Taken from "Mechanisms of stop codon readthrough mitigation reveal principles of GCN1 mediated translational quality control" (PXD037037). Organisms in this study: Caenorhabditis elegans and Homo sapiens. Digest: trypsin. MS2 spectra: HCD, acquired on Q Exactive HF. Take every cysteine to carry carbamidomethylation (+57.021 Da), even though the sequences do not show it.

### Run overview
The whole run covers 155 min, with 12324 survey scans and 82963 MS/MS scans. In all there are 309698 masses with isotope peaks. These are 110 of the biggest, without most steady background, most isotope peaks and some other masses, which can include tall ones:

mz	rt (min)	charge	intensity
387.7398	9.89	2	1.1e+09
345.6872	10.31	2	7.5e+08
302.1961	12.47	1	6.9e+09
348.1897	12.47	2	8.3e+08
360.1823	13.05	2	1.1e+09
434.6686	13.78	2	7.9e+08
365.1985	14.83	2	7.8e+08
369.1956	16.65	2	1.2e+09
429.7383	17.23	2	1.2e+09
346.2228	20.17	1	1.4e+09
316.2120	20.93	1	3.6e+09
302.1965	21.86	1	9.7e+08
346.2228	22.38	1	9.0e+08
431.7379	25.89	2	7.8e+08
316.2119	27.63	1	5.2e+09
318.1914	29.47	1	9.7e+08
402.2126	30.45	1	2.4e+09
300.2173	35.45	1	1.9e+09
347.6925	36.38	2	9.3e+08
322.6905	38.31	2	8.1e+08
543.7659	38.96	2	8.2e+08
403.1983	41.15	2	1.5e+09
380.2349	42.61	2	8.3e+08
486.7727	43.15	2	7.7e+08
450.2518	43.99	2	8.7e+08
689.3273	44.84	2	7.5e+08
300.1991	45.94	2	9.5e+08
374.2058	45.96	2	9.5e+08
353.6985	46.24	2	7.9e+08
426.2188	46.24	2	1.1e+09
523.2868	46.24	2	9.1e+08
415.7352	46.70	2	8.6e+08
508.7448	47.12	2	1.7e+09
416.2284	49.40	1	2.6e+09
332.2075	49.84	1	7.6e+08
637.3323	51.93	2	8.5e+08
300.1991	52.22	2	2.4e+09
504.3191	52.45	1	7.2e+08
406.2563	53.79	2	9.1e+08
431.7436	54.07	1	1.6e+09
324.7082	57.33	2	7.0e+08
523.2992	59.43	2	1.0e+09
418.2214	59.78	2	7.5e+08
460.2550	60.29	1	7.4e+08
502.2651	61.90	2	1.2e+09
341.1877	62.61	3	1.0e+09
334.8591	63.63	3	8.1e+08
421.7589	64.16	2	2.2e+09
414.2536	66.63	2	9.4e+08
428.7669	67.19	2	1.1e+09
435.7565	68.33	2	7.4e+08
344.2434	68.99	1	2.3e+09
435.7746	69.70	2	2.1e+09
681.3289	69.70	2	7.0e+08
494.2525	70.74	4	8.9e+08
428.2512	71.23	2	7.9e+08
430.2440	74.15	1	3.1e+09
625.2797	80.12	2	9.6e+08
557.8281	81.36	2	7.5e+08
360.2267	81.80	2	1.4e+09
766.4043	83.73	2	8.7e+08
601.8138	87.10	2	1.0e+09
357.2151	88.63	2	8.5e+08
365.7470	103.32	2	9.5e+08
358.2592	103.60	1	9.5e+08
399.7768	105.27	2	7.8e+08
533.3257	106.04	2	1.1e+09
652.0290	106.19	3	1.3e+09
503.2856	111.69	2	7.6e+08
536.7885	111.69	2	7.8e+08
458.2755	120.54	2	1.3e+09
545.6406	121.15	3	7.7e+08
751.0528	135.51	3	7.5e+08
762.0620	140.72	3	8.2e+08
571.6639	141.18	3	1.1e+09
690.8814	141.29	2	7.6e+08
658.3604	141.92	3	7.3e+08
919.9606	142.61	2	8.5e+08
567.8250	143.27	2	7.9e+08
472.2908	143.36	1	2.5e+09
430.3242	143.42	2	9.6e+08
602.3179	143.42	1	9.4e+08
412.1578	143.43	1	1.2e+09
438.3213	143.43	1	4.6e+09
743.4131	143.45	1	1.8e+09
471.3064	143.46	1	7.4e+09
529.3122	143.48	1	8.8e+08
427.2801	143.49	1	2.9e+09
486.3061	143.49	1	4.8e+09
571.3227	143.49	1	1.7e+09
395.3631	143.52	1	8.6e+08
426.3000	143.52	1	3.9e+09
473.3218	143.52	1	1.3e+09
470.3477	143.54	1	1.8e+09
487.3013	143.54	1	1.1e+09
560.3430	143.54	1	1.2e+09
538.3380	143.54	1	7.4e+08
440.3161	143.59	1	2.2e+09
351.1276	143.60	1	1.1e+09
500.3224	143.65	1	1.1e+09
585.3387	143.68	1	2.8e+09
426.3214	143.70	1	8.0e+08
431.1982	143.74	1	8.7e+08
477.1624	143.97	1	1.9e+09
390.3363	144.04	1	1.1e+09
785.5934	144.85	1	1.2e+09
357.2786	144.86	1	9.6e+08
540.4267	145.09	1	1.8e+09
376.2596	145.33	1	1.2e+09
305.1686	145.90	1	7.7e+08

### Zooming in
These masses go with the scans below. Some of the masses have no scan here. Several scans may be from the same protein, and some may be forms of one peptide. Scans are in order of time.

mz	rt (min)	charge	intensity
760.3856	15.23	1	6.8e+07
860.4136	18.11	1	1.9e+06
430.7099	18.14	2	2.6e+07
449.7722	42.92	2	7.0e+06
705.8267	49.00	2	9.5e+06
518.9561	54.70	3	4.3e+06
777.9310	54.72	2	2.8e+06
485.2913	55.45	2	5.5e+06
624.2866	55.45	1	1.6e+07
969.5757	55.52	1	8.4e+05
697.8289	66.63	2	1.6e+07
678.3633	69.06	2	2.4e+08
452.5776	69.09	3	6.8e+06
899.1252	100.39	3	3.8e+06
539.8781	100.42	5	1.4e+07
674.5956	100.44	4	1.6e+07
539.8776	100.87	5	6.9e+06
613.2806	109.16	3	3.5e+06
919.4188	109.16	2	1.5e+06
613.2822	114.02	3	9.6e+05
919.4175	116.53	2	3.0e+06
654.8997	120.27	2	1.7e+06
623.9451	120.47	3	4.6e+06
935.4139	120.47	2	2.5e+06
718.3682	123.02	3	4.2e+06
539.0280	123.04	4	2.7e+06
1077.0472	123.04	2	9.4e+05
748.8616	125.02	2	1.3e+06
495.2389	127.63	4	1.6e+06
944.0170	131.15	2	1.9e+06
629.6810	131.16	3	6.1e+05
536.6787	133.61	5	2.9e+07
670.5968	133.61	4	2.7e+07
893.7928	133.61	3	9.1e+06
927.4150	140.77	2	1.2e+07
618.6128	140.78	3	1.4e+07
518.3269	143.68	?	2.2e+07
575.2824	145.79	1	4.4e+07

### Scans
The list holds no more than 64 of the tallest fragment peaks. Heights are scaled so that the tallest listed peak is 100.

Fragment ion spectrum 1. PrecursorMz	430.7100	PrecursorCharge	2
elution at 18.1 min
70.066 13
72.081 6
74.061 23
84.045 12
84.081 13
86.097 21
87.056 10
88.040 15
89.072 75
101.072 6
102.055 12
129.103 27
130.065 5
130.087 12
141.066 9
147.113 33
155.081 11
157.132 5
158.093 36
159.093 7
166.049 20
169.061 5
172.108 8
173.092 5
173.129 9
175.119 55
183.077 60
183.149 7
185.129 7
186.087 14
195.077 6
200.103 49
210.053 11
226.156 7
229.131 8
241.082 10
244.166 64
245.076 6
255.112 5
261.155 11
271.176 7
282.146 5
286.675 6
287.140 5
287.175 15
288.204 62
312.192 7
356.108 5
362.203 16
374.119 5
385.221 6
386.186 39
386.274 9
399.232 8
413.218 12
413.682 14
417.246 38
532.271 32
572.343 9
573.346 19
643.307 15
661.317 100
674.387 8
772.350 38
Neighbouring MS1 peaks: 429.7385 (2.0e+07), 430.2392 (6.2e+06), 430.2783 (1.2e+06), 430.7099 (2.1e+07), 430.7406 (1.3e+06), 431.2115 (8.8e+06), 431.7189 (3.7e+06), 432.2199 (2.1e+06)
Peptide: AQEDELR
Estimated probability: 0.98
Peaks accounted for: [(175.119, "y1"), (288.204, "y2"), (417.246, "y3"), (532.271, "y4"), (661.317, "y5"), (200.103, "b2"), (158.093, "y1-NH3"), (271.176, "y2-NH3"), (399.232, "y3-H2O"), (643.307, "y5-H2O"), (772.350, "y6-NH3"), (386.186, "y6-H2O++"), (183.077, "b2-NH3"), (172.108, "a2"), (245.076, "ED internal"), (356.108, "EDE-H2O internal"), (374.119, "EDE internal"), (84.045, "imm E-H2O"), (86.097, "imm L/I"), (88.040, "imm D"), (101.072, "imm Q"), (102.055, "imm E")]

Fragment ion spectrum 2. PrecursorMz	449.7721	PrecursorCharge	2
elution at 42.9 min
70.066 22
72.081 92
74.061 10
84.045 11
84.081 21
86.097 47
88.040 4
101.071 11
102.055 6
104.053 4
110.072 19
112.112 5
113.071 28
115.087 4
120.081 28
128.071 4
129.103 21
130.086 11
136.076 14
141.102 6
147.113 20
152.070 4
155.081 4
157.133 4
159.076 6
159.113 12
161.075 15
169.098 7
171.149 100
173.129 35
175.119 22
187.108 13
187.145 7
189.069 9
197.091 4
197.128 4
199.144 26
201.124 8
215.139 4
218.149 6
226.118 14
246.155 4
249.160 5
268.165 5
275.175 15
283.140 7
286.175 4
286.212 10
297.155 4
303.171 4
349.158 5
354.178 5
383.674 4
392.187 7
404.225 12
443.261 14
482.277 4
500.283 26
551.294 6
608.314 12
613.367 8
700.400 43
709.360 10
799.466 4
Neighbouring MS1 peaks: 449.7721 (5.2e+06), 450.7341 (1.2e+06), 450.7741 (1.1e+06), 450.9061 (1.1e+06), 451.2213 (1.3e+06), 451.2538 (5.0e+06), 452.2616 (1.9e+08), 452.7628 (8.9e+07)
Peptide: VVSLGPQAK
Estimated probability: 0.99
Peaks accounted for: [(147.113, "y1"), (218.149, "y2"), (443.261, "y4"), (500.283, "y5"), (613.367, "y6"), (700.400, "y7"), (799.466, "y8"), (199.144, "b2"), (286.175, "b3"), (129.103, "y1-H2O"), (130.086, "y1-NH3"), (201.124, "y2-NH3"), (268.165, "b3-H2O"), (171.149, "a2"), (155.081, "GP internal"), (159.113, "VS-CO internal"), (169.098, "VS-H2O internal"), (187.108, "VS internal"), (226.118, "PQ internal"), (283.140, "GPQ internal"), (297.155, "PQA internal"), (354.178, "GPQA internal"), (70.066, "imm P"), (72.081, "imm V"), (84.045, "imm Q-NH3"), (84.081, "imm K-NH3"), (86.097, "imm L/I"), (101.071, "imm Q")]

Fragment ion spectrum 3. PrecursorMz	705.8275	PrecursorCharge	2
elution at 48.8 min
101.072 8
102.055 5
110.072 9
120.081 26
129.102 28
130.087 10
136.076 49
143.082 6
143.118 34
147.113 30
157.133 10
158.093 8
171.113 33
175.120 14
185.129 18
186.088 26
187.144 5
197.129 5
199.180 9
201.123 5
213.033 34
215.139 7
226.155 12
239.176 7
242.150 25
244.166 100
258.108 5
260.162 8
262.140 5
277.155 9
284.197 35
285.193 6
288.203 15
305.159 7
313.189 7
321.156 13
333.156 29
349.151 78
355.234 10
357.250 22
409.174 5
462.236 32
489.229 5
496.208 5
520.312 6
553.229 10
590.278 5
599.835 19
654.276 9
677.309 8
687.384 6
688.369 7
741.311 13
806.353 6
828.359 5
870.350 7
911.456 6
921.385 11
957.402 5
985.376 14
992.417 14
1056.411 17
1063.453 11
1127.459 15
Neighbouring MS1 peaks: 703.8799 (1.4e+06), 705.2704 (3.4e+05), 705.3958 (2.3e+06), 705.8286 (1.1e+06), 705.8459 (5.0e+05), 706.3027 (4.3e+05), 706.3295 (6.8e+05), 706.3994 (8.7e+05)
Peptide: GILAADESTGSM[Oxidation]DK
Estimated probability: 0.99
Peaks accounted for: [(147.113, "y1"), (262.140, "y2"), (409.174, "y3"), (496.208, "y4"), (553.229, "y5"), (654.276, "y6"), (741.311, "y7"), (870.350, "y8"), (985.376, "y9"), (1056.411, "y10"), (1127.459, "y11"), (677.309, "y13++"), (171.113, "b2"), (284.197, "b3"), (355.234, "b4"), (129.102, "y1-H2O"), (130.087, "y1-NH3"), (489.229, "y5-CH4SO"), (590.278, "y6-CH4SO"), (806.353, "y8-CH4SO"), (921.385, "y9-CH4SO"), (992.417, "y10-CH4SO"), (1063.453, "y11-CH4SO"), (143.118, "a2"), (258.108, "AAD internal"), (102.055, "imm E")]

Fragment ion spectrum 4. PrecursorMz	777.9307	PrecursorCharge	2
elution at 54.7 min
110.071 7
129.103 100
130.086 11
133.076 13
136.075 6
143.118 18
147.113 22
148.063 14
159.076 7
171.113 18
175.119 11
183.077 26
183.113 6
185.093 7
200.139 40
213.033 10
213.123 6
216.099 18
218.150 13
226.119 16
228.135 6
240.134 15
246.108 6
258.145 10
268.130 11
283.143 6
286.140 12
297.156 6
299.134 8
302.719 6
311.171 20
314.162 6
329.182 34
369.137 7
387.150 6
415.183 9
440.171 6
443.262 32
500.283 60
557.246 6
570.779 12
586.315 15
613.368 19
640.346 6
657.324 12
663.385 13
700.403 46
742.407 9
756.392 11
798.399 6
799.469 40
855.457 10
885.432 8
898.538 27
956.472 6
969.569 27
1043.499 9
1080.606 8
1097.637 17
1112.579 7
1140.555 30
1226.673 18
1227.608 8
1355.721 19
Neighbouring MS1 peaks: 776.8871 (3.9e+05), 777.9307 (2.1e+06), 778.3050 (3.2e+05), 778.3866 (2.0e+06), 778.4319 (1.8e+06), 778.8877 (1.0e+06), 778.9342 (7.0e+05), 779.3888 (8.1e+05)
Against scan 2, the neutral mass is about 656.32 Da heavier. Recurring here: scan 2's y1, y2, y4, y5, y6, y7 and y8. Shifted by that mass: scan 2's b2 to 855.457 (b8 here).
Peptide: AKEEQAVVSLGPQAK
Estimated probability: 0.99
Peaks accounted for: [(147.113, "y1"), (218.150, "y2"), (443.262, "y4"), (500.283, "y5"), (613.368, "y6"), (700.403, "y7"), (799.469, "y8"), (898.538, "y9"), (969.569, "y10"), (1097.637, "y11"), (1226.673, "y12"), (1355.721, "y13"), (742.407, "y14++"), (200.139, "b2"), (329.182, "b3"), (657.324, "b6"), (756.392, "b7"), (855.457, "b8"), (129.103, "y1-H2O"), (130.086, "y1-NH3"), (1080.606, "y11-NH3"), (183.113, "b2-NH3"), (311.171, "b3-H2O"), (226.119, "PQ internal"), (283.143, "GPQ internal"), (297.156, "PQA internal"), (387.150, "EEQ internal")]
Probably mixed in: AVSASPSASSTFTGGTK, charge 2, m/z 778.39; its peaks: b2 171.113, b3 258.145, y8 798.399, y9 885.432, y10 956.472, y11 1043.499, y12 1140.555

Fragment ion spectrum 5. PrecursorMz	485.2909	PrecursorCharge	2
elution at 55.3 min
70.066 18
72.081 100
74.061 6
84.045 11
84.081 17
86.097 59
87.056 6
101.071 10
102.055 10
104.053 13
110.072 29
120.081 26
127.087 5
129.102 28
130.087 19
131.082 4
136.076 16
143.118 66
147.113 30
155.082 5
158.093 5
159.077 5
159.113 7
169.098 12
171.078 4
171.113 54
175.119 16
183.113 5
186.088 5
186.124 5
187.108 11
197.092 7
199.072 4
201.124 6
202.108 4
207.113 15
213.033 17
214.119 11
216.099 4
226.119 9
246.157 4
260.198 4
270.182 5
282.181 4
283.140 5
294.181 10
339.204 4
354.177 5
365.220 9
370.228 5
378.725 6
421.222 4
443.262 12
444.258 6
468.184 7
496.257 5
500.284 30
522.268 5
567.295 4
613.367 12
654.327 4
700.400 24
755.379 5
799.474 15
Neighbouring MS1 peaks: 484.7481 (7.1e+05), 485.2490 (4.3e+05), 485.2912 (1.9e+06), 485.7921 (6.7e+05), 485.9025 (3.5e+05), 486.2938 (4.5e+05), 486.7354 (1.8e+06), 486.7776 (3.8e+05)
Compared with scan 2, the neutral mass is about 71.04 Da heavier. The peaks in common include that scan's y1, y4, y5, y6, y7 and y8. Moved by the same mass: that scan's b2 to 270.182 (b3 here).
Peptide: AVVSLGPQAK
Estimated probability: 0.99
Peaks accounted for: [(147.113, "y1"), (443.262, "y4"), (500.284, "y5"), (613.367, "y6"), (700.400, "y7"), (799.474, "y8"), (171.113, "b2"), (270.182, "b3"), (129.102, "y1-H2O"), (130.087, "y1-NH3"), (201.124, "y2-NH3"), (339.204, "b4-H2O"), (143.118, "a2"), (127.087, "GP-CO internal"), (155.082, "GP internal"), (159.113, "VS-CO internal"), (169.098, "VS-H2O internal"), (187.108, "VS internal"), (226.119, "PQ internal"), (283.140, "GPQ internal"), (354.177, "GPQA internal"), (70.066, "imm P"), (72.081, "imm V"), (84.045, "imm Q-NH3"), (84.081, "imm K-NH3"), (86.097, "imm L/I"), (101.071, "imm Q")]

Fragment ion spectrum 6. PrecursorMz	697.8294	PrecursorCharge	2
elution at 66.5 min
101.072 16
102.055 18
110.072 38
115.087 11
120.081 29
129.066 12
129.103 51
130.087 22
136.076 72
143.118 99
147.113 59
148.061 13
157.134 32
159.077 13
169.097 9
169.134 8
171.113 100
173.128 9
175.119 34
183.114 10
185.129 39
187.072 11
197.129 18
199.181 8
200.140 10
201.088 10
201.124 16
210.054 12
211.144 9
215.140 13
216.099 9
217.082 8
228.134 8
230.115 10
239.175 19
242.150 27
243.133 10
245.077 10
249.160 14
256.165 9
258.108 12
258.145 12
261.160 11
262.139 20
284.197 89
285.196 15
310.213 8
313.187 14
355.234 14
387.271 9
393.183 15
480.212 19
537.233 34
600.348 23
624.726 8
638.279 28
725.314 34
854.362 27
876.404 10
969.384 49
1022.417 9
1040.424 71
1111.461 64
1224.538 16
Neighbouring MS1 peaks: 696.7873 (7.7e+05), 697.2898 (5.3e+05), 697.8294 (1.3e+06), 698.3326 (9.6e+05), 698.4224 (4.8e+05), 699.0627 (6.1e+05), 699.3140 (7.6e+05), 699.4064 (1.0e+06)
Against scan 3, the neutral mass is about 16.00 Da lighter. Shared peaks include that scan's b2, b3, b4, y1 and y2. Moved by the same mass: scan 3's y3 to 393.183, y4 to 480.212, y5 to 537.233, y6 to 638.279, y7 to 725.314.
Peptide: GILAADESTGSMDK
Estimated probability: 0.99
Peaks accounted for: [(147.113, "y1"), (262.139, "y2"), (393.183, "y3"), (480.212, "y4"), (537.233, "y5"), (638.279, "y6"), (725.314, "y7"), (854.362, "y8"), (969.384, "y9"), (1040.424, "y10"), (1111.461, "y11"), (1224.538, "y12"), (171.113, "b2"), (284.197, "b3"), (355.234, "b4"), (129.103, "y1-H2O"), (130.087, "y1-NH3"), (1022.417, "y10-H2O"), (143.118, "a2"), (157.134, "LA-CO internal"), (159.077, "TG internal"), (185.129, "LA internal"), (187.072, "AD internal"), (217.082, "ES internal"), (245.077, "DE internal"), (256.165, "LAA internal"), (258.108, "AAD internal"), (102.055, "imm E")]

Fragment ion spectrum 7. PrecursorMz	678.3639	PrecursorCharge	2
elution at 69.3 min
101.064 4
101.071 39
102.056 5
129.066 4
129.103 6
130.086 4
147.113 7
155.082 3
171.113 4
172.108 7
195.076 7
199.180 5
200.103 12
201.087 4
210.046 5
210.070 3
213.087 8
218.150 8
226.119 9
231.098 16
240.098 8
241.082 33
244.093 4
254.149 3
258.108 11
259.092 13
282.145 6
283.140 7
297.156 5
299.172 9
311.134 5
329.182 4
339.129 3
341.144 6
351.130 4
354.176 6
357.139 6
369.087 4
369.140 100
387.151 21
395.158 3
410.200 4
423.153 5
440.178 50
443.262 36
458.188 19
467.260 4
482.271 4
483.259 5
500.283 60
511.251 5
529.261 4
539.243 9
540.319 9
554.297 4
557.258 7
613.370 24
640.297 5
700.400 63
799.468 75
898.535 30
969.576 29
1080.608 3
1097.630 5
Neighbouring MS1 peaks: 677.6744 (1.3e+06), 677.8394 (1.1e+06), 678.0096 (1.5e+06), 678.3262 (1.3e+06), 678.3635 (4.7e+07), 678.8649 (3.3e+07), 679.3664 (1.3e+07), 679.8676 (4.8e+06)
Against scan 4, this peptide measures about 199.13 Da lighter. Recurring here: scan 4's y4, y5, y6, y7, y8, y9, y10 and y11. Moved by the same mass: scan 4's b6 to 458.188 (b4 here), b7 to 557.258 (b5 here).
Peptide: EEQAVVSLGPQAK
Estimated probability: 0.99
Peaks accounted for: [(147.113, "y1"), (218.150, "y2"), (443.262, "y4"), (500.283, "y5"), (613.370, "y6"), (700.400, "y7"), (799.468, "y8"), (898.535, "y9"), (969.576, "y10"), (1097.630, "y11"), (259.092, "b2"), (387.151, "b3"), (458.188, "b4"), (557.258, "b5"), (129.103, "y1-H2O"), (130.086, "y1-NH3"), (329.182, "y3-NH3"), (483.259, "y5-NH3"), (1080.608, "y11-NH3"), (540.319, "y11-H2O++"), (241.082, "b2-H2O"), (369.140, "b3-H2O"), (440.178, "b4-H2O"), (539.243, "b5-H2O"), (102.056, "a1"), (231.098, "a2"), (529.261, "a5"), (155.082, "GP internal"), (171.113, "AV internal"), (172.108, "QA-CO internal"), (200.103, "QA internal"), (226.119, "PQ internal"), (240.098, "EQ-H2O internal"), (258.108, "EQ internal"), (283.140, "GPQ internal"), (297.156, "PQA internal"), (299.172, "QAV internal"), (354.176, "GPQA internal"), (101.071, "imm Q")]

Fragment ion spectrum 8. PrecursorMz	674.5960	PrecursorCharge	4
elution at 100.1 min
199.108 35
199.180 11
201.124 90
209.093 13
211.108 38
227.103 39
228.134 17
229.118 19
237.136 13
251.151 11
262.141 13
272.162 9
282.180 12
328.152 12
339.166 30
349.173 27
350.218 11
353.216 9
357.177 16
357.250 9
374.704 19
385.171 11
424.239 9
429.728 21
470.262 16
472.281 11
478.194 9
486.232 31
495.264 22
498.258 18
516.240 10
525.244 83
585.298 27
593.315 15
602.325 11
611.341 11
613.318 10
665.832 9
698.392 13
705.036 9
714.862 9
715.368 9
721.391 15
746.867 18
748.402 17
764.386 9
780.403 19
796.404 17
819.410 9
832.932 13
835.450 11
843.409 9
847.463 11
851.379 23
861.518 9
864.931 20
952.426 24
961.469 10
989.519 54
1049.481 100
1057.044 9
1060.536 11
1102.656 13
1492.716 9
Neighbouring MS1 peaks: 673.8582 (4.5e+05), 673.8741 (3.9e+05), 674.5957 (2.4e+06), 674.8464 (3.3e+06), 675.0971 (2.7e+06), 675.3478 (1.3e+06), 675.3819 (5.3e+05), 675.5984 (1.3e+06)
Peptide: EVQPETGIIHVVEQM[Oxidation]PGHIVHSDK
Estimated probability: 0.99
Peaks accounted for: [(262.141, "y2"), (349.173, "y3"), (486.232, "y4"), (585.298, "y5"), (698.392, "y6"), (835.450, "y7"), (989.519, "y9"), (495.264, "y9++"), (1492.716, "y13"), (746.867, "y13++"), (796.404, "y14++"), (864.931, "y15++"), (1057.044, "y19++"), (705.036, "y19+++"), (229.118, "b2"), (357.177, "b3"), (602.325, "b11++"), (780.403, "b14++"), (714.862, "y13-CH4SO++"), (832.932, "y15-CH4SO++"), (211.108, "b2-H2O"), (339.166, "b3-H2O"), (593.315, "b11-H2O++"), (201.124, "a2"), (199.108, "PE-CO internal"), (209.093, "PE-H2O internal"), (227.103, "PE internal"), (228.134, "VQ internal"), (237.136, "HV internal"), (251.151, "IH internal"), (272.162, "TGI internal"), (328.152, "PET internal"), (350.218, "IHV internal"), (385.171, "PETG internal"), (498.258, "PETGI internal"), (611.341, "PETGII internal"), (715.368, "y13-CH4SO++ isotope")]

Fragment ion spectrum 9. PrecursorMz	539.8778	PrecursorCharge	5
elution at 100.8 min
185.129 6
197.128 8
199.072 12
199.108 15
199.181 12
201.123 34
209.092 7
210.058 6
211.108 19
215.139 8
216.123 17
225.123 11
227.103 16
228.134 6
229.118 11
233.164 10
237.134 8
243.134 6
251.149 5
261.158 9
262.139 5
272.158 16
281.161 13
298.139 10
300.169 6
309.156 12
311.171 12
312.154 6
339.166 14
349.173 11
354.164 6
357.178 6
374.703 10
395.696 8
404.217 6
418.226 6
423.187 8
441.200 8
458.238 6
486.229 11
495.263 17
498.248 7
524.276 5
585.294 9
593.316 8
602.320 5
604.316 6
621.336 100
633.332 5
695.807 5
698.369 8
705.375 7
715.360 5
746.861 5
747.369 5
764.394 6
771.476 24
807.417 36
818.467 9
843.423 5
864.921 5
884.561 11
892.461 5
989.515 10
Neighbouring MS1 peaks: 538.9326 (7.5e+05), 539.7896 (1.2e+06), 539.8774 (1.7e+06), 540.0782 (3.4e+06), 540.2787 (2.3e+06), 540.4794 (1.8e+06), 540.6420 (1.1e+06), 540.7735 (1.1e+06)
The same neutral mass as scan 8, in a different charge state. Shared peaks include scan 8's y2, y3, y4, y5, y9, y9++, y13++ and y15++.
Peptide: EVQPETGIIHVVEQM[Oxidation]PGHIVHSDK
Estimated probability: 0.90
Peaks accounted for: [(262.139, "y2"), (349.173, "y3"), (486.229, "y4"), (585.294, "y5"), (418.226, "y7++"), (892.461, "y8"), (989.515, "y9"), (495.263, "y9++"), (746.861, "y13++"), (498.248, "y13+++"), (864.921, "y15++"), (229.118, "b2"), (357.178, "b3"), (602.320, "b11++"), (211.108, "b2-H2O"), (339.166, "b3-H2O"), (593.316, "b11-H2O++"), (201.123, "a2"), (272.158, "TGI internal"), (747.369, "y13++ isotope")]

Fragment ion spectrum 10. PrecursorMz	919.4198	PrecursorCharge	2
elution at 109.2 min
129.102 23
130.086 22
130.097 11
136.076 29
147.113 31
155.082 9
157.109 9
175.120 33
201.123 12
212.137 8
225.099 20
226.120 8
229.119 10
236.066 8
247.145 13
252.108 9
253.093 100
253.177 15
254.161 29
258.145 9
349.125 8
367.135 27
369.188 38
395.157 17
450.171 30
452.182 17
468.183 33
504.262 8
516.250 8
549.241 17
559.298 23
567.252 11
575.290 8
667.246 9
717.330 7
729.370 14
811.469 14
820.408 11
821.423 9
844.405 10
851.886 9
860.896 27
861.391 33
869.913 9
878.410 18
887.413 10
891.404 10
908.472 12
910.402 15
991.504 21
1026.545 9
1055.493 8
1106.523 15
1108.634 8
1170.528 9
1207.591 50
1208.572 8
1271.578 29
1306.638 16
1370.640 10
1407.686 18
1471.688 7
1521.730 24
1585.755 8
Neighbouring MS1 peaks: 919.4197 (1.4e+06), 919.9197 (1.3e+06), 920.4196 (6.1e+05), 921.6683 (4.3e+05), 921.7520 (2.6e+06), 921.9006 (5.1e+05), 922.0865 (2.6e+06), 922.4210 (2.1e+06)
Peptide: DHNTVTDM[Oxidation]SSMIALMR
Estimated probability: 0.95
Peaks accounted for: [(175.120, "y1"), (821.423, "y7"), (908.472, "y8"), (1055.493, "y9"), (1170.528, "y10"), (1271.578, "y11"), (1370.640, "y12"), (1471.688, "y13"), (1585.755, "y14"), (253.093, "b2"), (367.135, "b3"), (468.183, "b4"), (567.252, "b5"), (157.109, "y1-H2O"), (991.504, "y9-CH4SO"), (1407.686, "y13-CH4SO"), (1521.730, "y14-CH4SO"), (349.125, "b3-H2O"), (450.171, "b4-H2O"), (549.241, "b5-H2O"), (225.099, "a2"), (887.413, "p-CH4SO++"), (910.402, "p-H2O++")]

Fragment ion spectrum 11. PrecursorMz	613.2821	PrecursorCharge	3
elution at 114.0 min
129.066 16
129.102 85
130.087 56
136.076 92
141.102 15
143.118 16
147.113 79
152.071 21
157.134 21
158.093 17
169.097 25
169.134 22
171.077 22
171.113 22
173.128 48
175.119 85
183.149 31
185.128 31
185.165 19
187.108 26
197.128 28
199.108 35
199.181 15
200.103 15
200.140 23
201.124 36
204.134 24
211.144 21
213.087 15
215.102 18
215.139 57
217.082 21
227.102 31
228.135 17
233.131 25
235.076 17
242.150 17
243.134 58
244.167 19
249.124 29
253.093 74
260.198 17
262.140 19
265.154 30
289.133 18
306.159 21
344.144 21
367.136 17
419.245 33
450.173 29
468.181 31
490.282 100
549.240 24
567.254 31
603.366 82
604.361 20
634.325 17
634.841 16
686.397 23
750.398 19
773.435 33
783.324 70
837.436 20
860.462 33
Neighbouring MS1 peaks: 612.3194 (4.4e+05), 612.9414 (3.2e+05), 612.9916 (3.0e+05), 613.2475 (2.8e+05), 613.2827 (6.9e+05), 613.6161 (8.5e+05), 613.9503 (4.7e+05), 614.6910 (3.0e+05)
The same neutral mass as scan 10, in a different charge state, but 5 min later. A modification may sit on another residue here, which would move the fragments between the two sites. The peaks in common include that scan's b2, b3, b4, b5 and y1.
Peptide: DHNTVTDMSSM[Oxidation]IALMR
Estimated probability: 0.98
Peaks accounted for: [(175.119, "y1"), (306.159, "y2"), (419.245, "y3"), (490.282, "y4"), (603.366, "y5"), (750.398, "y6"), (837.436, "y7"), (253.093, "b2"), (367.136, "b3"), (468.181, "b4"), (567.254, "b5"), (783.324, "b7"), (158.093, "y1-NH3"), (289.133, "y2-NH3"), (686.397, "y6-CH4SO"), (773.435, "y7-CH4SO"), (860.462, "y8-CH4SO"), (450.173, "b4-H2O"), (549.240, "b5-H2O")]

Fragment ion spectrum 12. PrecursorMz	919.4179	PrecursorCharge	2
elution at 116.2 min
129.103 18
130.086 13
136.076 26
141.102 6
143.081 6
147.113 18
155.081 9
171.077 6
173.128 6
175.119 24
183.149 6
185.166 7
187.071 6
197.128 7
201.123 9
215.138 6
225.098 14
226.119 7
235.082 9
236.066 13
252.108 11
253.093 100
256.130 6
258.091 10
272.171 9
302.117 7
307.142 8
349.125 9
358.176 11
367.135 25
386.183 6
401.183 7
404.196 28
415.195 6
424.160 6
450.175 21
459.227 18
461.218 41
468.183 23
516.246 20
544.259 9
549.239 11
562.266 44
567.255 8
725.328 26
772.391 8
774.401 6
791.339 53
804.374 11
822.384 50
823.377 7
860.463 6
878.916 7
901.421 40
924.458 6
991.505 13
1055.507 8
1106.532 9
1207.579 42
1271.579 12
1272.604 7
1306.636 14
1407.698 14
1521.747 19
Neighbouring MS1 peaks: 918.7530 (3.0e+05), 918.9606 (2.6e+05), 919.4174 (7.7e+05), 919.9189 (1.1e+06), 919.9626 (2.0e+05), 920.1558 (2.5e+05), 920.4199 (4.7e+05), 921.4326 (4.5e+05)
Same neutral mass as scan 11, in a different charge state, but 2 min later. Recurring here: that scan's b2, b3, b4, b5 and y1.
Peptide: DHNTVTDMSSM[Oxidation]IALMR
Estimated probability: 0.50
Not ruled out: DHNTVTDMSSMIALM[Oxidation]R - 0.30; DHNTVTDM[Oxidation]SSMIALMR - 0.10
Same sequence; the site is what is uncertain.
Peaks accounted for under the best match: [(175.119, "y1"), (924.458, "y8"), (1055.507, "y9"), (1271.579, "y11"), (253.093, "b2"), (367.135, "b3"), (468.183, "b4"), (567.255, "b5"), (860.463, "y8-CH4SO"), (991.505, "y9-CH4SO"), (1106.532, "y10-CH4SO"), (1207.579, "y11-CH4SO"), (1407.698, "y13-CH4SO"), (1521.747, "y14-CH4SO"), (235.082, "b2-H2O"), (349.125, "b3-H2O"), (450.175, "b4-H2O"), (549.239, "b5-H2O"), (225.098, "a2")]

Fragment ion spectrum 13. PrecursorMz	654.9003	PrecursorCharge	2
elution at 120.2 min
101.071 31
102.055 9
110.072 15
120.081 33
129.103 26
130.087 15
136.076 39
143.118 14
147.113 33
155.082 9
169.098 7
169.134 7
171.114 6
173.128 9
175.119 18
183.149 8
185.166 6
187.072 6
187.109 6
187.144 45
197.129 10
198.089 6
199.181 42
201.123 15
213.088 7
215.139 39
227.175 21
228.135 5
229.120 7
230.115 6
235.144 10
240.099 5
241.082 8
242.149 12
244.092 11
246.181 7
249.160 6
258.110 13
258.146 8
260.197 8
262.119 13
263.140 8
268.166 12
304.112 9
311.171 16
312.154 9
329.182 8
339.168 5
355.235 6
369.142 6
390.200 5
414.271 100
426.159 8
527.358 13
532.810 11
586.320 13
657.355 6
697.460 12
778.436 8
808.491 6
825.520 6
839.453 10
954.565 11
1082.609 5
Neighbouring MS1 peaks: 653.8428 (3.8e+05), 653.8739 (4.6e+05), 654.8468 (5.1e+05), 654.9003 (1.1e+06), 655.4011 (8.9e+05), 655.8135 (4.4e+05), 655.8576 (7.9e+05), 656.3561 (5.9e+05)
Peptide: LLQEQGIIPGIK
Estimated probability: 0.99
Peaks accounted for: [(147.113, "y1"), (260.197, "y2"), (414.271, "y4"), (527.358, "y5"), (697.460, "y7"), (825.520, "y8"), (954.565, "y9"), (227.175, "b2"), (355.235, "b3"), (129.103, "y1-H2O"), (130.087, "y1-NH3"), (808.491, "y8-NH3"), (532.810, "y10-H2O++"), (199.181, "a2"), (268.166, "IPG internal"), (101.071, "imm Q"), (102.055, "imm E")]

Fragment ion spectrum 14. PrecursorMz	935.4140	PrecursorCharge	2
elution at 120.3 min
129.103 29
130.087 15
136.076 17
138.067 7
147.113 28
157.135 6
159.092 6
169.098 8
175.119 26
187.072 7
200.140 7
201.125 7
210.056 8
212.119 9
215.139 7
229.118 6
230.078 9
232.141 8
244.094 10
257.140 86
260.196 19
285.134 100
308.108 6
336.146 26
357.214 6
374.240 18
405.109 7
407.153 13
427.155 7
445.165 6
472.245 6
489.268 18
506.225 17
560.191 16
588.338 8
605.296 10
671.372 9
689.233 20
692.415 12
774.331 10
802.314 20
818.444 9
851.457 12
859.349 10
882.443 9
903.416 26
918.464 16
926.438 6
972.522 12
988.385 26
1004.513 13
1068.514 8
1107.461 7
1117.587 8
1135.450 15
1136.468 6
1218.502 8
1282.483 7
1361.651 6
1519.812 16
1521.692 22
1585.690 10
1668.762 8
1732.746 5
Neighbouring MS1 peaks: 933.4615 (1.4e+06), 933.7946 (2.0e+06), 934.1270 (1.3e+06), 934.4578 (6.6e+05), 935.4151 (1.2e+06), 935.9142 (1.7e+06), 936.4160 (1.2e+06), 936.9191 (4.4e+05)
Peptide: HFCDELGEFM[Oxidation]VDNLK
Estimated probability: 0.99
Peaks accounted for: [(147.113, "y1"), (260.196, "y2"), (374.240, "y3"), (489.268, "y4"), (588.338, "y5"), (882.443, "y7"), (1068.514, "y9"), (1585.690, "y13"), (1732.746, "y14"), (285.134, "b2"), (445.165, "b3"), (560.191, "b4"), (689.233, "b5"), (802.314, "b6"), (859.349, "b7"), (988.385, "b8"), (1135.450, "b9"), (1282.483, "b10"), (129.103, "y1-H2O"), (130.087, "y1-NH3"), (357.214, "y3-NH3"), (472.245, "y4-NH3"), (671.372, "y6-CH4SO"), (818.444, "y7-CH4SO"), (1117.587, "y10-CH4SO"), (1361.651, "y12-CH4SO"), (1521.692, "y13-CH4SO"), (1668.762, "y14-CH4SO"), (427.155, "b3-H2O"), (257.140, "a2"), (1107.461, "a9"), (903.416, "p-CH4SO++"), (187.072, "GE internal"), (230.078, "DN internal"), (308.108, "FC internal"), (405.109, "CDE internal")]

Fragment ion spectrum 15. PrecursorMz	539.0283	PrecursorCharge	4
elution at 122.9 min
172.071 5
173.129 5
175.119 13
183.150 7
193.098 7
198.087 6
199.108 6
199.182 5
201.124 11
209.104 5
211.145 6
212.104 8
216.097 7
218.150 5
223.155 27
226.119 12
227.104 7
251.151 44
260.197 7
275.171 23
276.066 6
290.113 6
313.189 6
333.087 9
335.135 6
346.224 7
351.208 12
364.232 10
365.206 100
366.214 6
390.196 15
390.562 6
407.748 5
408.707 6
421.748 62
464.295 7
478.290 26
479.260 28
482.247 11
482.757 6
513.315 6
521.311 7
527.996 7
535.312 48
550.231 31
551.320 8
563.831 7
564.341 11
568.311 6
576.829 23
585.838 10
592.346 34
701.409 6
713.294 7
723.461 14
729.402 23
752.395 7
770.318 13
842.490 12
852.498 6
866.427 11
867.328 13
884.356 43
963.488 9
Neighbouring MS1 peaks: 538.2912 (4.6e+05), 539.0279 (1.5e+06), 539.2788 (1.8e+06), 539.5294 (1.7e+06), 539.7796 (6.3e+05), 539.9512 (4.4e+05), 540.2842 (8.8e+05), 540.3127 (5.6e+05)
Peptide: HLIDLHIINTVNGYCDGAK
Estimated probability: 0.99
Peaks accounted for: [(218.150, "y2"), (275.171, "y3"), (390.196, "y4"), (550.231, "y5"), (713.294, "y6"), (770.318, "y7"), (884.356, "y8"), (251.151, "b2"), (364.232, "b3"), (479.260, "b4"), (592.346, "b5"), (729.402, "b6"), (365.206, "b6++"), (842.490, "b7"), (421.748, "b7++"), (478.290, "b8++"), (535.312, "b9++"), (585.838, "b10++"), (201.124, "y2-NH3"), (867.328, "y8-NH3"), (346.224, "b3-H2O"), (576.829, "b10-H2O++"), (223.155, "a2"), (701.409, "a6"), (172.071, "NG internal"), (198.087, "NT-H2O internal"), (216.097, "NT internal"), (276.066, "CD internal"), (333.087, "CDG internal"), (335.135, "NGY internal")]

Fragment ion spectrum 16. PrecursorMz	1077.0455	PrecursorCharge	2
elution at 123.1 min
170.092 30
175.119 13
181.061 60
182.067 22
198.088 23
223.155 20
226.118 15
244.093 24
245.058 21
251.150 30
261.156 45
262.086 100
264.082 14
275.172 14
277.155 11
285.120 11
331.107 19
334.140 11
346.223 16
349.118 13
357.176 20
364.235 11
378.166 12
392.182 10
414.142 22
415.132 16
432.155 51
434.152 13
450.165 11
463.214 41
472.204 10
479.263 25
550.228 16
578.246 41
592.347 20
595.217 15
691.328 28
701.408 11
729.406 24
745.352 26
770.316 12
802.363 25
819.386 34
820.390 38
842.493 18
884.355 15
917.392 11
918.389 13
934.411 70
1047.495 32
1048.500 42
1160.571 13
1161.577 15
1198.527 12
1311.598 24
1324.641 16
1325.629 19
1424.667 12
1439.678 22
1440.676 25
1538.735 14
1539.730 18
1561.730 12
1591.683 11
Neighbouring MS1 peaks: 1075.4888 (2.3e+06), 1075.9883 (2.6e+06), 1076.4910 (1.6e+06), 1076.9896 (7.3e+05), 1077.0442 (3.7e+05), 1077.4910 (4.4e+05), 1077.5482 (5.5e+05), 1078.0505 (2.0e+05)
The same neutral mass as scan 15, at another charge and at about the same time. Shared peaks include that scan's b4, b5, b6, b7, y3, y5, y7 and y8.
Peptide: HLIDLHIINTVNGYCDGAK
Estimated probability: 0.99
Peaks accounted for: [(275.172, "y3"), (550.228, "y5"), (770.316, "y7"), (884.355, "y8"), (1198.527, "y11"), (1311.598, "y12"), (1424.667, "y13"), (1561.730, "y14"), (251.150, "b2"), (364.235, "b3"), (479.263, "b4"), (592.347, "b5"), (729.406, "b6"), (842.493, "b7"), (346.223, "b3-H2O"), (223.155, "a2"), (701.408, "a6")]

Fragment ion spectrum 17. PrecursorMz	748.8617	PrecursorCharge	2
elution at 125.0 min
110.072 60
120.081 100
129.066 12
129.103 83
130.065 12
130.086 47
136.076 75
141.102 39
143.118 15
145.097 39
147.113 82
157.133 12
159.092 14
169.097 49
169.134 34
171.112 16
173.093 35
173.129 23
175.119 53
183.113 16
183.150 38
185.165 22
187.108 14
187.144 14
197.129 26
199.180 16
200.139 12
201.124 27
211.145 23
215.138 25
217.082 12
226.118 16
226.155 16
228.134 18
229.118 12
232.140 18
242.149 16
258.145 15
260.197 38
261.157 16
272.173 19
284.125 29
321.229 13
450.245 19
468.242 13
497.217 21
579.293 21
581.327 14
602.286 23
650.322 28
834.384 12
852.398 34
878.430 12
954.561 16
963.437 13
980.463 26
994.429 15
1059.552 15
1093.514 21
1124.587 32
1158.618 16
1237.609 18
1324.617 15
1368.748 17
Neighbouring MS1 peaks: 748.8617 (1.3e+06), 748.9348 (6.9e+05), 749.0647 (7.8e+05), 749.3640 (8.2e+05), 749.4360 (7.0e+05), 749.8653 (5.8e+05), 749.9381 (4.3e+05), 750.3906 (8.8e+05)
Peptide: TASSGLQW[Oxidation]AEAFGR
Estimated probability: 0.90
Peaks accounted for: [(175.119, "y1"), (232.140, "y2"), (450.245, "y4"), (579.293, "y5"), (650.322, "y6"), (852.398, "y7"), (980.463, "y8"), (1237.609, "y11"), (1324.617, "y12"), (173.093, "b2"), (834.384, "y7-H2O"), (963.437, "y8-NH3"), (145.097, "a2"), (258.145, "SGL internal"), (120.081, "imm F"), (159.092, "imm W")]

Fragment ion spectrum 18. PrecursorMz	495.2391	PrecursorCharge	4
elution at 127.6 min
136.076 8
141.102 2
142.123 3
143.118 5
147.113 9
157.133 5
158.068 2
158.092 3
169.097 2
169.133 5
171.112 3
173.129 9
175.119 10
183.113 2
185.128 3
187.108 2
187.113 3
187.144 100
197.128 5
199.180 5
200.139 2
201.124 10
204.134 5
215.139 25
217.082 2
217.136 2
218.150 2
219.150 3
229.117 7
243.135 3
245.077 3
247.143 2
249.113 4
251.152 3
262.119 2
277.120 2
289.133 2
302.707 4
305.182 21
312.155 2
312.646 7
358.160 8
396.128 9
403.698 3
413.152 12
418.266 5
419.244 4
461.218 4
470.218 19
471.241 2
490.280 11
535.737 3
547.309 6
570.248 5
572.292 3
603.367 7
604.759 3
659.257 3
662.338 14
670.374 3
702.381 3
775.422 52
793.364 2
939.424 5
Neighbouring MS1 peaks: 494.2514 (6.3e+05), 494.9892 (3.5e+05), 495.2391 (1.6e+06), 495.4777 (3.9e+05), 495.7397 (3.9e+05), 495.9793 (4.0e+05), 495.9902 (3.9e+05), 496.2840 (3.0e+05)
Compared with scan 11, this peptide measures about 140.10 Da heavier. Shared peaks include that scan's y1, y3, y4 and y5.
Peptide: RDHNTVTDMSSMIALMR
Estimated probability: 0.99
Peaks accounted for: [(175.119, "y1"), (419.244, "y3"), (490.280, "y4"), (603.367, "y5"), (262.119, "b4++"), (312.646, "b5++"), (939.424, "b8"), (470.218, "b8++"), (535.737, "b9++"), (158.092, "y1-NH3"), (289.133, "y2-NH3"), (403.698, "b7-H2O++"), (461.218, "b8-H2O++"), (570.248, "b10-H2O++")]

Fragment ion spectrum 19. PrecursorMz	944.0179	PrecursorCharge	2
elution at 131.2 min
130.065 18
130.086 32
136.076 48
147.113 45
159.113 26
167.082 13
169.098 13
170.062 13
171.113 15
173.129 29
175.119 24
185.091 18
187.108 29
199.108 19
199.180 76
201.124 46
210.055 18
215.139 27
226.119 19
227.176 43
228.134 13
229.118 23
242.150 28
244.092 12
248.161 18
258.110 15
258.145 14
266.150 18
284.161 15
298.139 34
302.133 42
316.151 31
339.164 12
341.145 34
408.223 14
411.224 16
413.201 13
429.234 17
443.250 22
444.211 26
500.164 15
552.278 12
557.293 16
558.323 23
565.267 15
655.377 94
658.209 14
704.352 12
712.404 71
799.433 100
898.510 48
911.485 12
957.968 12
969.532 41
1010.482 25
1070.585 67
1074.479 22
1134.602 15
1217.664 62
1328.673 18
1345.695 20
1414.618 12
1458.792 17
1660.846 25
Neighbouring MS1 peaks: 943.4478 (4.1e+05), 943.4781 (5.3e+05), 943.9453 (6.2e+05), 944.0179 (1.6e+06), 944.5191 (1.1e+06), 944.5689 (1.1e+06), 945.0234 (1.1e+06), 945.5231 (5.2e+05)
Peptide: LIN[Deamidated]SLQFTAVSGPPGGVTK
Estimated probability: 0.98
Peaks accounted for: [(147.113, "y1"), (248.161, "y2"), (558.323, "y6"), (655.377, "y7"), (712.404, "y8"), (799.433, "y9"), (898.510, "y10"), (969.532, "y11"), (1070.585, "y12"), (1217.664, "y13"), (1345.695, "y14"), (1458.792, "y15"), (1660.846, "y17"), (227.176, "b2"), (429.234, "b4"), (130.086, "y1-NH3"), (1328.673, "y14-NH3"), (411.224, "b4-H2O"), (199.180, "a2"), (159.113, "VS-CO internal"), (169.098, "VS-H2O internal"), (171.113, "AV internal"), (173.129, "SL-CO internal"), (187.108, "VS internal"), (201.124, "SL internal"), (229.118, "IN[Deamidated] internal"), (242.150, "LQ internal"), (258.145, "AVS internal"), (298.139, "IN[Deamidated]S-H2O internal"), (316.151, "IN[Deamidated]S internal"), (339.164, "SGPP internal"), (408.223, "PPGGV internal"), (444.211, "N[Deamidated]SLQ internal")]

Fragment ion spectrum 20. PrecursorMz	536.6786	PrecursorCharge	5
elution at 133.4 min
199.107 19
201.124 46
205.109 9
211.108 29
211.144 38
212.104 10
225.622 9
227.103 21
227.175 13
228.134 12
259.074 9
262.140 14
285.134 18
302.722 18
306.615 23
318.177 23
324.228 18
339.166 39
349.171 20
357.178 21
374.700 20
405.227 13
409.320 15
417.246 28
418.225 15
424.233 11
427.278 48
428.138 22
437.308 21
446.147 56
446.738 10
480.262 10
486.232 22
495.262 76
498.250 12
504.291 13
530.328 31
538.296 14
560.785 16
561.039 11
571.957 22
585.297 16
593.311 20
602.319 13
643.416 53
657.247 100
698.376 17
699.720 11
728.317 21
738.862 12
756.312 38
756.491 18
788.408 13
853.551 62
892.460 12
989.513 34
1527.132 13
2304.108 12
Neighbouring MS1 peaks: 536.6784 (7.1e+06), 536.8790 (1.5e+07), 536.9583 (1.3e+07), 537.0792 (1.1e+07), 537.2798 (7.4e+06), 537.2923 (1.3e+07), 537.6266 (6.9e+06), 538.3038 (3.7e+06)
Relative to scan 9, the neutral mass is about 16.00 Da lighter. Recurring here: scan 9's y2, y3, y4, y5, y7++, y8, y9 and y9++. Shifted by that mass, divided by the ion's charge: that scan's y13++ to 738.862.
Peptide: EVQPETGIIHVVEQMPGHIVHSDK
Estimated probability: 0.99
Peaks accounted for: [(262.140, "y2"), (349.171, "y3"), (486.232, "y4"), (585.297, "y5"), (698.376, "y6"), (418.225, "y7++"), (892.460, "y8"), (446.738, "y8++"), (989.513, "y9"), (495.262, "y9++"), (560.785, "y10++"), (738.862, "y13++"), (788.408, "y14++"), (357.178, "b3"), (602.319, "b11++"), (211.108, "b2-H2O"), (339.166, "b3-H2O"), (593.311, "b11-H2O++"), (201.124, "a2"), (405.227, "PGHI internal"), (504.291, "PGHIV internal")]

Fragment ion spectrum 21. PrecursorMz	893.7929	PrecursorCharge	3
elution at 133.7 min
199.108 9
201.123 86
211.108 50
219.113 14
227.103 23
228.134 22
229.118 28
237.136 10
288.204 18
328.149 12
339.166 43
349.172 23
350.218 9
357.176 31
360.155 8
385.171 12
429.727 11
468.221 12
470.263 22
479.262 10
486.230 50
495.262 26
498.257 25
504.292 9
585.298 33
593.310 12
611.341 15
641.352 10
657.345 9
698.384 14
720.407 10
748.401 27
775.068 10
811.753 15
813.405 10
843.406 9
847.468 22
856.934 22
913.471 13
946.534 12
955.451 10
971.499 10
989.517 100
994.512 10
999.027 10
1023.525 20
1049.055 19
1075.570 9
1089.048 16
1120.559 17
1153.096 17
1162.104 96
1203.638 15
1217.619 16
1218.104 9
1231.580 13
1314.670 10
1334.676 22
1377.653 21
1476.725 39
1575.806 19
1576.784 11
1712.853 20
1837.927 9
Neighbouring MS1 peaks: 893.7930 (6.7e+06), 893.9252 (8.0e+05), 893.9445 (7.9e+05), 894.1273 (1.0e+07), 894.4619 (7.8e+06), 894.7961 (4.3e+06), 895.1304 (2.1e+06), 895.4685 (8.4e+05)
The same neutral mass as scan 20, in a different charge state and at about the same time. Shared peaks include that scan's b3, y3, y4, y5, y6, y9 and y9++.
Peptide: EVQPETGIIHVVEQMPGHIVHSDK
Estimated probability: 0.99
Peaks accounted for: [(349.172, "y3"), (486.230, "y4"), (585.298, "y5"), (698.384, "y6"), (989.517, "y9"), (495.262, "y9++"), (1120.559, "y10"), (1377.653, "y12"), (1476.725, "y13"), (1575.806, "y14"), (1712.853, "y15"), (856.934, "y15++"), (913.471, "y16++"), (1049.055, "y19++"), (1162.104, "y21++"), (775.068, "y21+++"), (229.118, "b2"), (357.176, "b3"), (1203.638, "b11"), (468.221, "y4-H2O"), (971.499, "y9-H2O"), (1231.580, "y11-NH3"), (1153.096, "y21-H2O++"), (1217.619, "y22-NH3++"), (211.108, "b2-H2O"), (339.166, "b3-H2O"), (593.310, "b11-H2O++"), (1089.048, "b20-NH3++"), (201.123, "a2"), (199.108, "PE-CO internal"), (227.103, "PE internal"), (228.134, "VQ internal"), (237.136, "HV internal"), (328.149, "PET internal"), (350.218, "IHV internal"), (385.171, "PETG internal"), (498.257, "PETGI internal"), (504.292, "PGHIV internal"), (611.341, "PETGII internal"), (641.352, "PGHIVH internal")]

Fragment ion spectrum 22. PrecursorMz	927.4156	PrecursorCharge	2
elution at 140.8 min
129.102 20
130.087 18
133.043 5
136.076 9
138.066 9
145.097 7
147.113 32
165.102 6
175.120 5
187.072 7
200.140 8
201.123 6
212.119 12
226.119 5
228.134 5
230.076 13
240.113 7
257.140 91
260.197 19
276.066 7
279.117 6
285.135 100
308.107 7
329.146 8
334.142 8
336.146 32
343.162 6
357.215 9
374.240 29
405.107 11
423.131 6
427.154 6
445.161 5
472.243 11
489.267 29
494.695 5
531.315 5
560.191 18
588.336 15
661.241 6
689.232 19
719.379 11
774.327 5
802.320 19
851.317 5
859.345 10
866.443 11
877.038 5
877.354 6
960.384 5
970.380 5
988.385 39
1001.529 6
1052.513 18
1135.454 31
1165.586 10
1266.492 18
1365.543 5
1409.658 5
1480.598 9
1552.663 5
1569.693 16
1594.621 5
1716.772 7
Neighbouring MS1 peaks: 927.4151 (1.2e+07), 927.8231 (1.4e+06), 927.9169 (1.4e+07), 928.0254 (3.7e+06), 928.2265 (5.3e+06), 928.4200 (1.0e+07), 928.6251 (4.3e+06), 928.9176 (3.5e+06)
Compared with scan 14, the neutral mass is about 16.00 Da lighter. Shared peaks include scan 14's b7, b8, b9, y1, y2, y3, y4 and y5. Shifted by that mass: that scan's b10 to 1266.492, y7 to 866.443, y9 to 1052.513, y13 to 1569.693, y14 to 1716.772.
Peptide: HFCDELGEFMVDNLK
Estimated probability: 0.99
Peaks accounted for: [(147.113, "y1"), (260.197, "y2"), (374.240, "y3"), (489.267, "y4"), (588.336, "y5"), (719.379, "y6"), (866.443, "y7"), (1052.513, "y9"), (1165.586, "y10"), (1409.658, "y12"), (1569.693, "y13"), (1716.772, "y14"), (285.135, "b2"), (445.161, "b3"), (560.191, "b4"), (689.232, "b5"), (802.320, "b6"), (859.345, "b7"), (988.385, "b8"), (494.695, "b8++"), (1135.454, "b9"), (1266.492, "b10"), (1365.543, "b11"), (1480.598, "b12"), (1594.621, "b13"), (129.102, "y1-H2O"), (130.087, "y1-NH3"), (357.215, "y3-NH3"), (472.243, "y4-NH3"), (1552.663, "y13-NH3"), (427.154, "b3-H2O"), (970.380, "b8-H2O"), (257.140, "a2"), (661.241, "a5"), (774.327, "a6"), (960.384, "a8"), (187.072, "GE internal"), (200.140, "NL-CO internal"), (228.134, "NL internal"), (230.076, "DN internal"), (276.066, "CD internal"), (279.117, "FM internal"), (308.107, "FC internal"), (329.146, "VDN internal"), (334.142, "GEF internal"), (343.162, "DNL internal"), (405.107, "CDE internal"), (423.131, "FCD internal"), (133.043, "imm C(cam)")]

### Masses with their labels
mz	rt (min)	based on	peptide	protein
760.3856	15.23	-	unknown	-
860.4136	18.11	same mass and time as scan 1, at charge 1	AQEDELR	aldo-1
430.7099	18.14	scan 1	AQEDELR	aldo-1
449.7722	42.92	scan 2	VVSLGPQAK	rps-14
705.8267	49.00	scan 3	GILAADESTGSM[Oxidation]DK	aldo-1
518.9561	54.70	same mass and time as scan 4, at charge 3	AKEEQAVVSLGPQAK	rps-14
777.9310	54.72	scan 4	AKEEQAVVSLGPQAK	rps-14
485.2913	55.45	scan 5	AVVSLGPQAK	rps-14
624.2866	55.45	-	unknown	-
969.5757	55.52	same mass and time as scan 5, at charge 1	AVVSLGPQAK	rps-14
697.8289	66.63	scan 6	GILAADESTGSMDK	aldo-1
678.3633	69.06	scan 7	EEQAVVSLGPQAK	rps-14
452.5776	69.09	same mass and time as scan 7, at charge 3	EEQAVVSLGPQAK	rps-14
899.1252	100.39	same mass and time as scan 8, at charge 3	EVQPETGIIHVVEQM[Oxidation]PGHIVHSDK	Y37D8A.2
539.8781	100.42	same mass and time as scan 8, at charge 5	EVQPETGIIHVVEQM[Oxidation]PGHIVHSDK	Y37D8A.2
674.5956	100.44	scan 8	EVQPETGIIHVVEQM[Oxidation]PGHIVHSDK	Y37D8A.2
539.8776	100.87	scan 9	EVQPETGIIHVVEQM[Oxidation]PGHIVHSDK	Y37D8A.2
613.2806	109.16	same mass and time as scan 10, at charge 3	DHNTVTDM[Oxidation]SSMIALMR	Y37D8A.2
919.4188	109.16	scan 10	DHNTVTDM[Oxidation]SSMIALMR	Y37D8A.2
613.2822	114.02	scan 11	DHNTVTDMSSM[Oxidation]IALMR	Y37D8A.2
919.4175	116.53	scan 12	DHNTVTDMSSM[Oxidation]IALMR (site uncertain)	Y37D8A.2
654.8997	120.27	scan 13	LLQEQGIIPGIK	aldo-1
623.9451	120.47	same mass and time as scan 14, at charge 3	HFCDELGEFM[Oxidation]VDNLK	Y37D8A.2
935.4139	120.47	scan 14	HFCDELGEFM[Oxidation]VDNLK	Y37D8A.2
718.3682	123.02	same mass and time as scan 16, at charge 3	HLIDLHIINTVNGYCDGAK	Y37D8A.2
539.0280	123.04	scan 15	HLIDLHIINTVNGYCDGAK	Y37D8A.2
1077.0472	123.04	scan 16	HLIDLHIINTVNGYCDGAK	Y37D8A.2
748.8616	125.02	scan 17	TASSGLQW[Oxidation]AEAFGR	Y37D8A.2
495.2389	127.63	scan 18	RDHNTVTDMSSMIALMR	Y37D8A.2
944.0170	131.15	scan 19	LIN[Deamidated]SLQFTAVSGPPGGVTK	Y37D8A.2
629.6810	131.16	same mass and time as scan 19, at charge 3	LIN[Deamidated]SLQFTAVSGPPGGVTK	Y37D8A.2
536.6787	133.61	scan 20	EVQPETGIIHVVEQMPGHIVHSDK	Y37D8A.2
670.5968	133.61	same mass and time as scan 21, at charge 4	EVQPETGIIHVVEQMPGHIVHSDK	Y37D8A.2
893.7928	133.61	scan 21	EVQPETGIIHVVEQMPGHIVHSDK	Y37D8A.2
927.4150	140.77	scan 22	HFCDELGEFMVDNLK	Y37D8A.2
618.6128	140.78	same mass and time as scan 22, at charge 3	HFCDELGEFMVDNLK	Y37D8A.2
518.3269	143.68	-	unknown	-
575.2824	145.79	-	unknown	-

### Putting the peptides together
- Scans 1, 3, 6 and 13: 3 peptides of Fructose-bisphosphate aldolase 1 (aldo-1, P54216). These scans cover residues 11-17, 29-42 and 97-108 of its 366 residues.
- Scans 2, 4, 5 and 7: 4 peptides of Small ribosomal subunit protein uS11 (rps-14, P48150). These scans cover residues 9-23 of its 152 residues.
- Scans 8, 9, 10, 11, 12, 14, 15, 16, 17, 18, 19, 20, 21 and 22: 7 peptides of Putative phospholipase B-like 1 (Y37D8A.2, Q9XWV2). These scans cover residues 97-130, 313-326, 349-372, 423-439 and 498-516 of its 571 residues.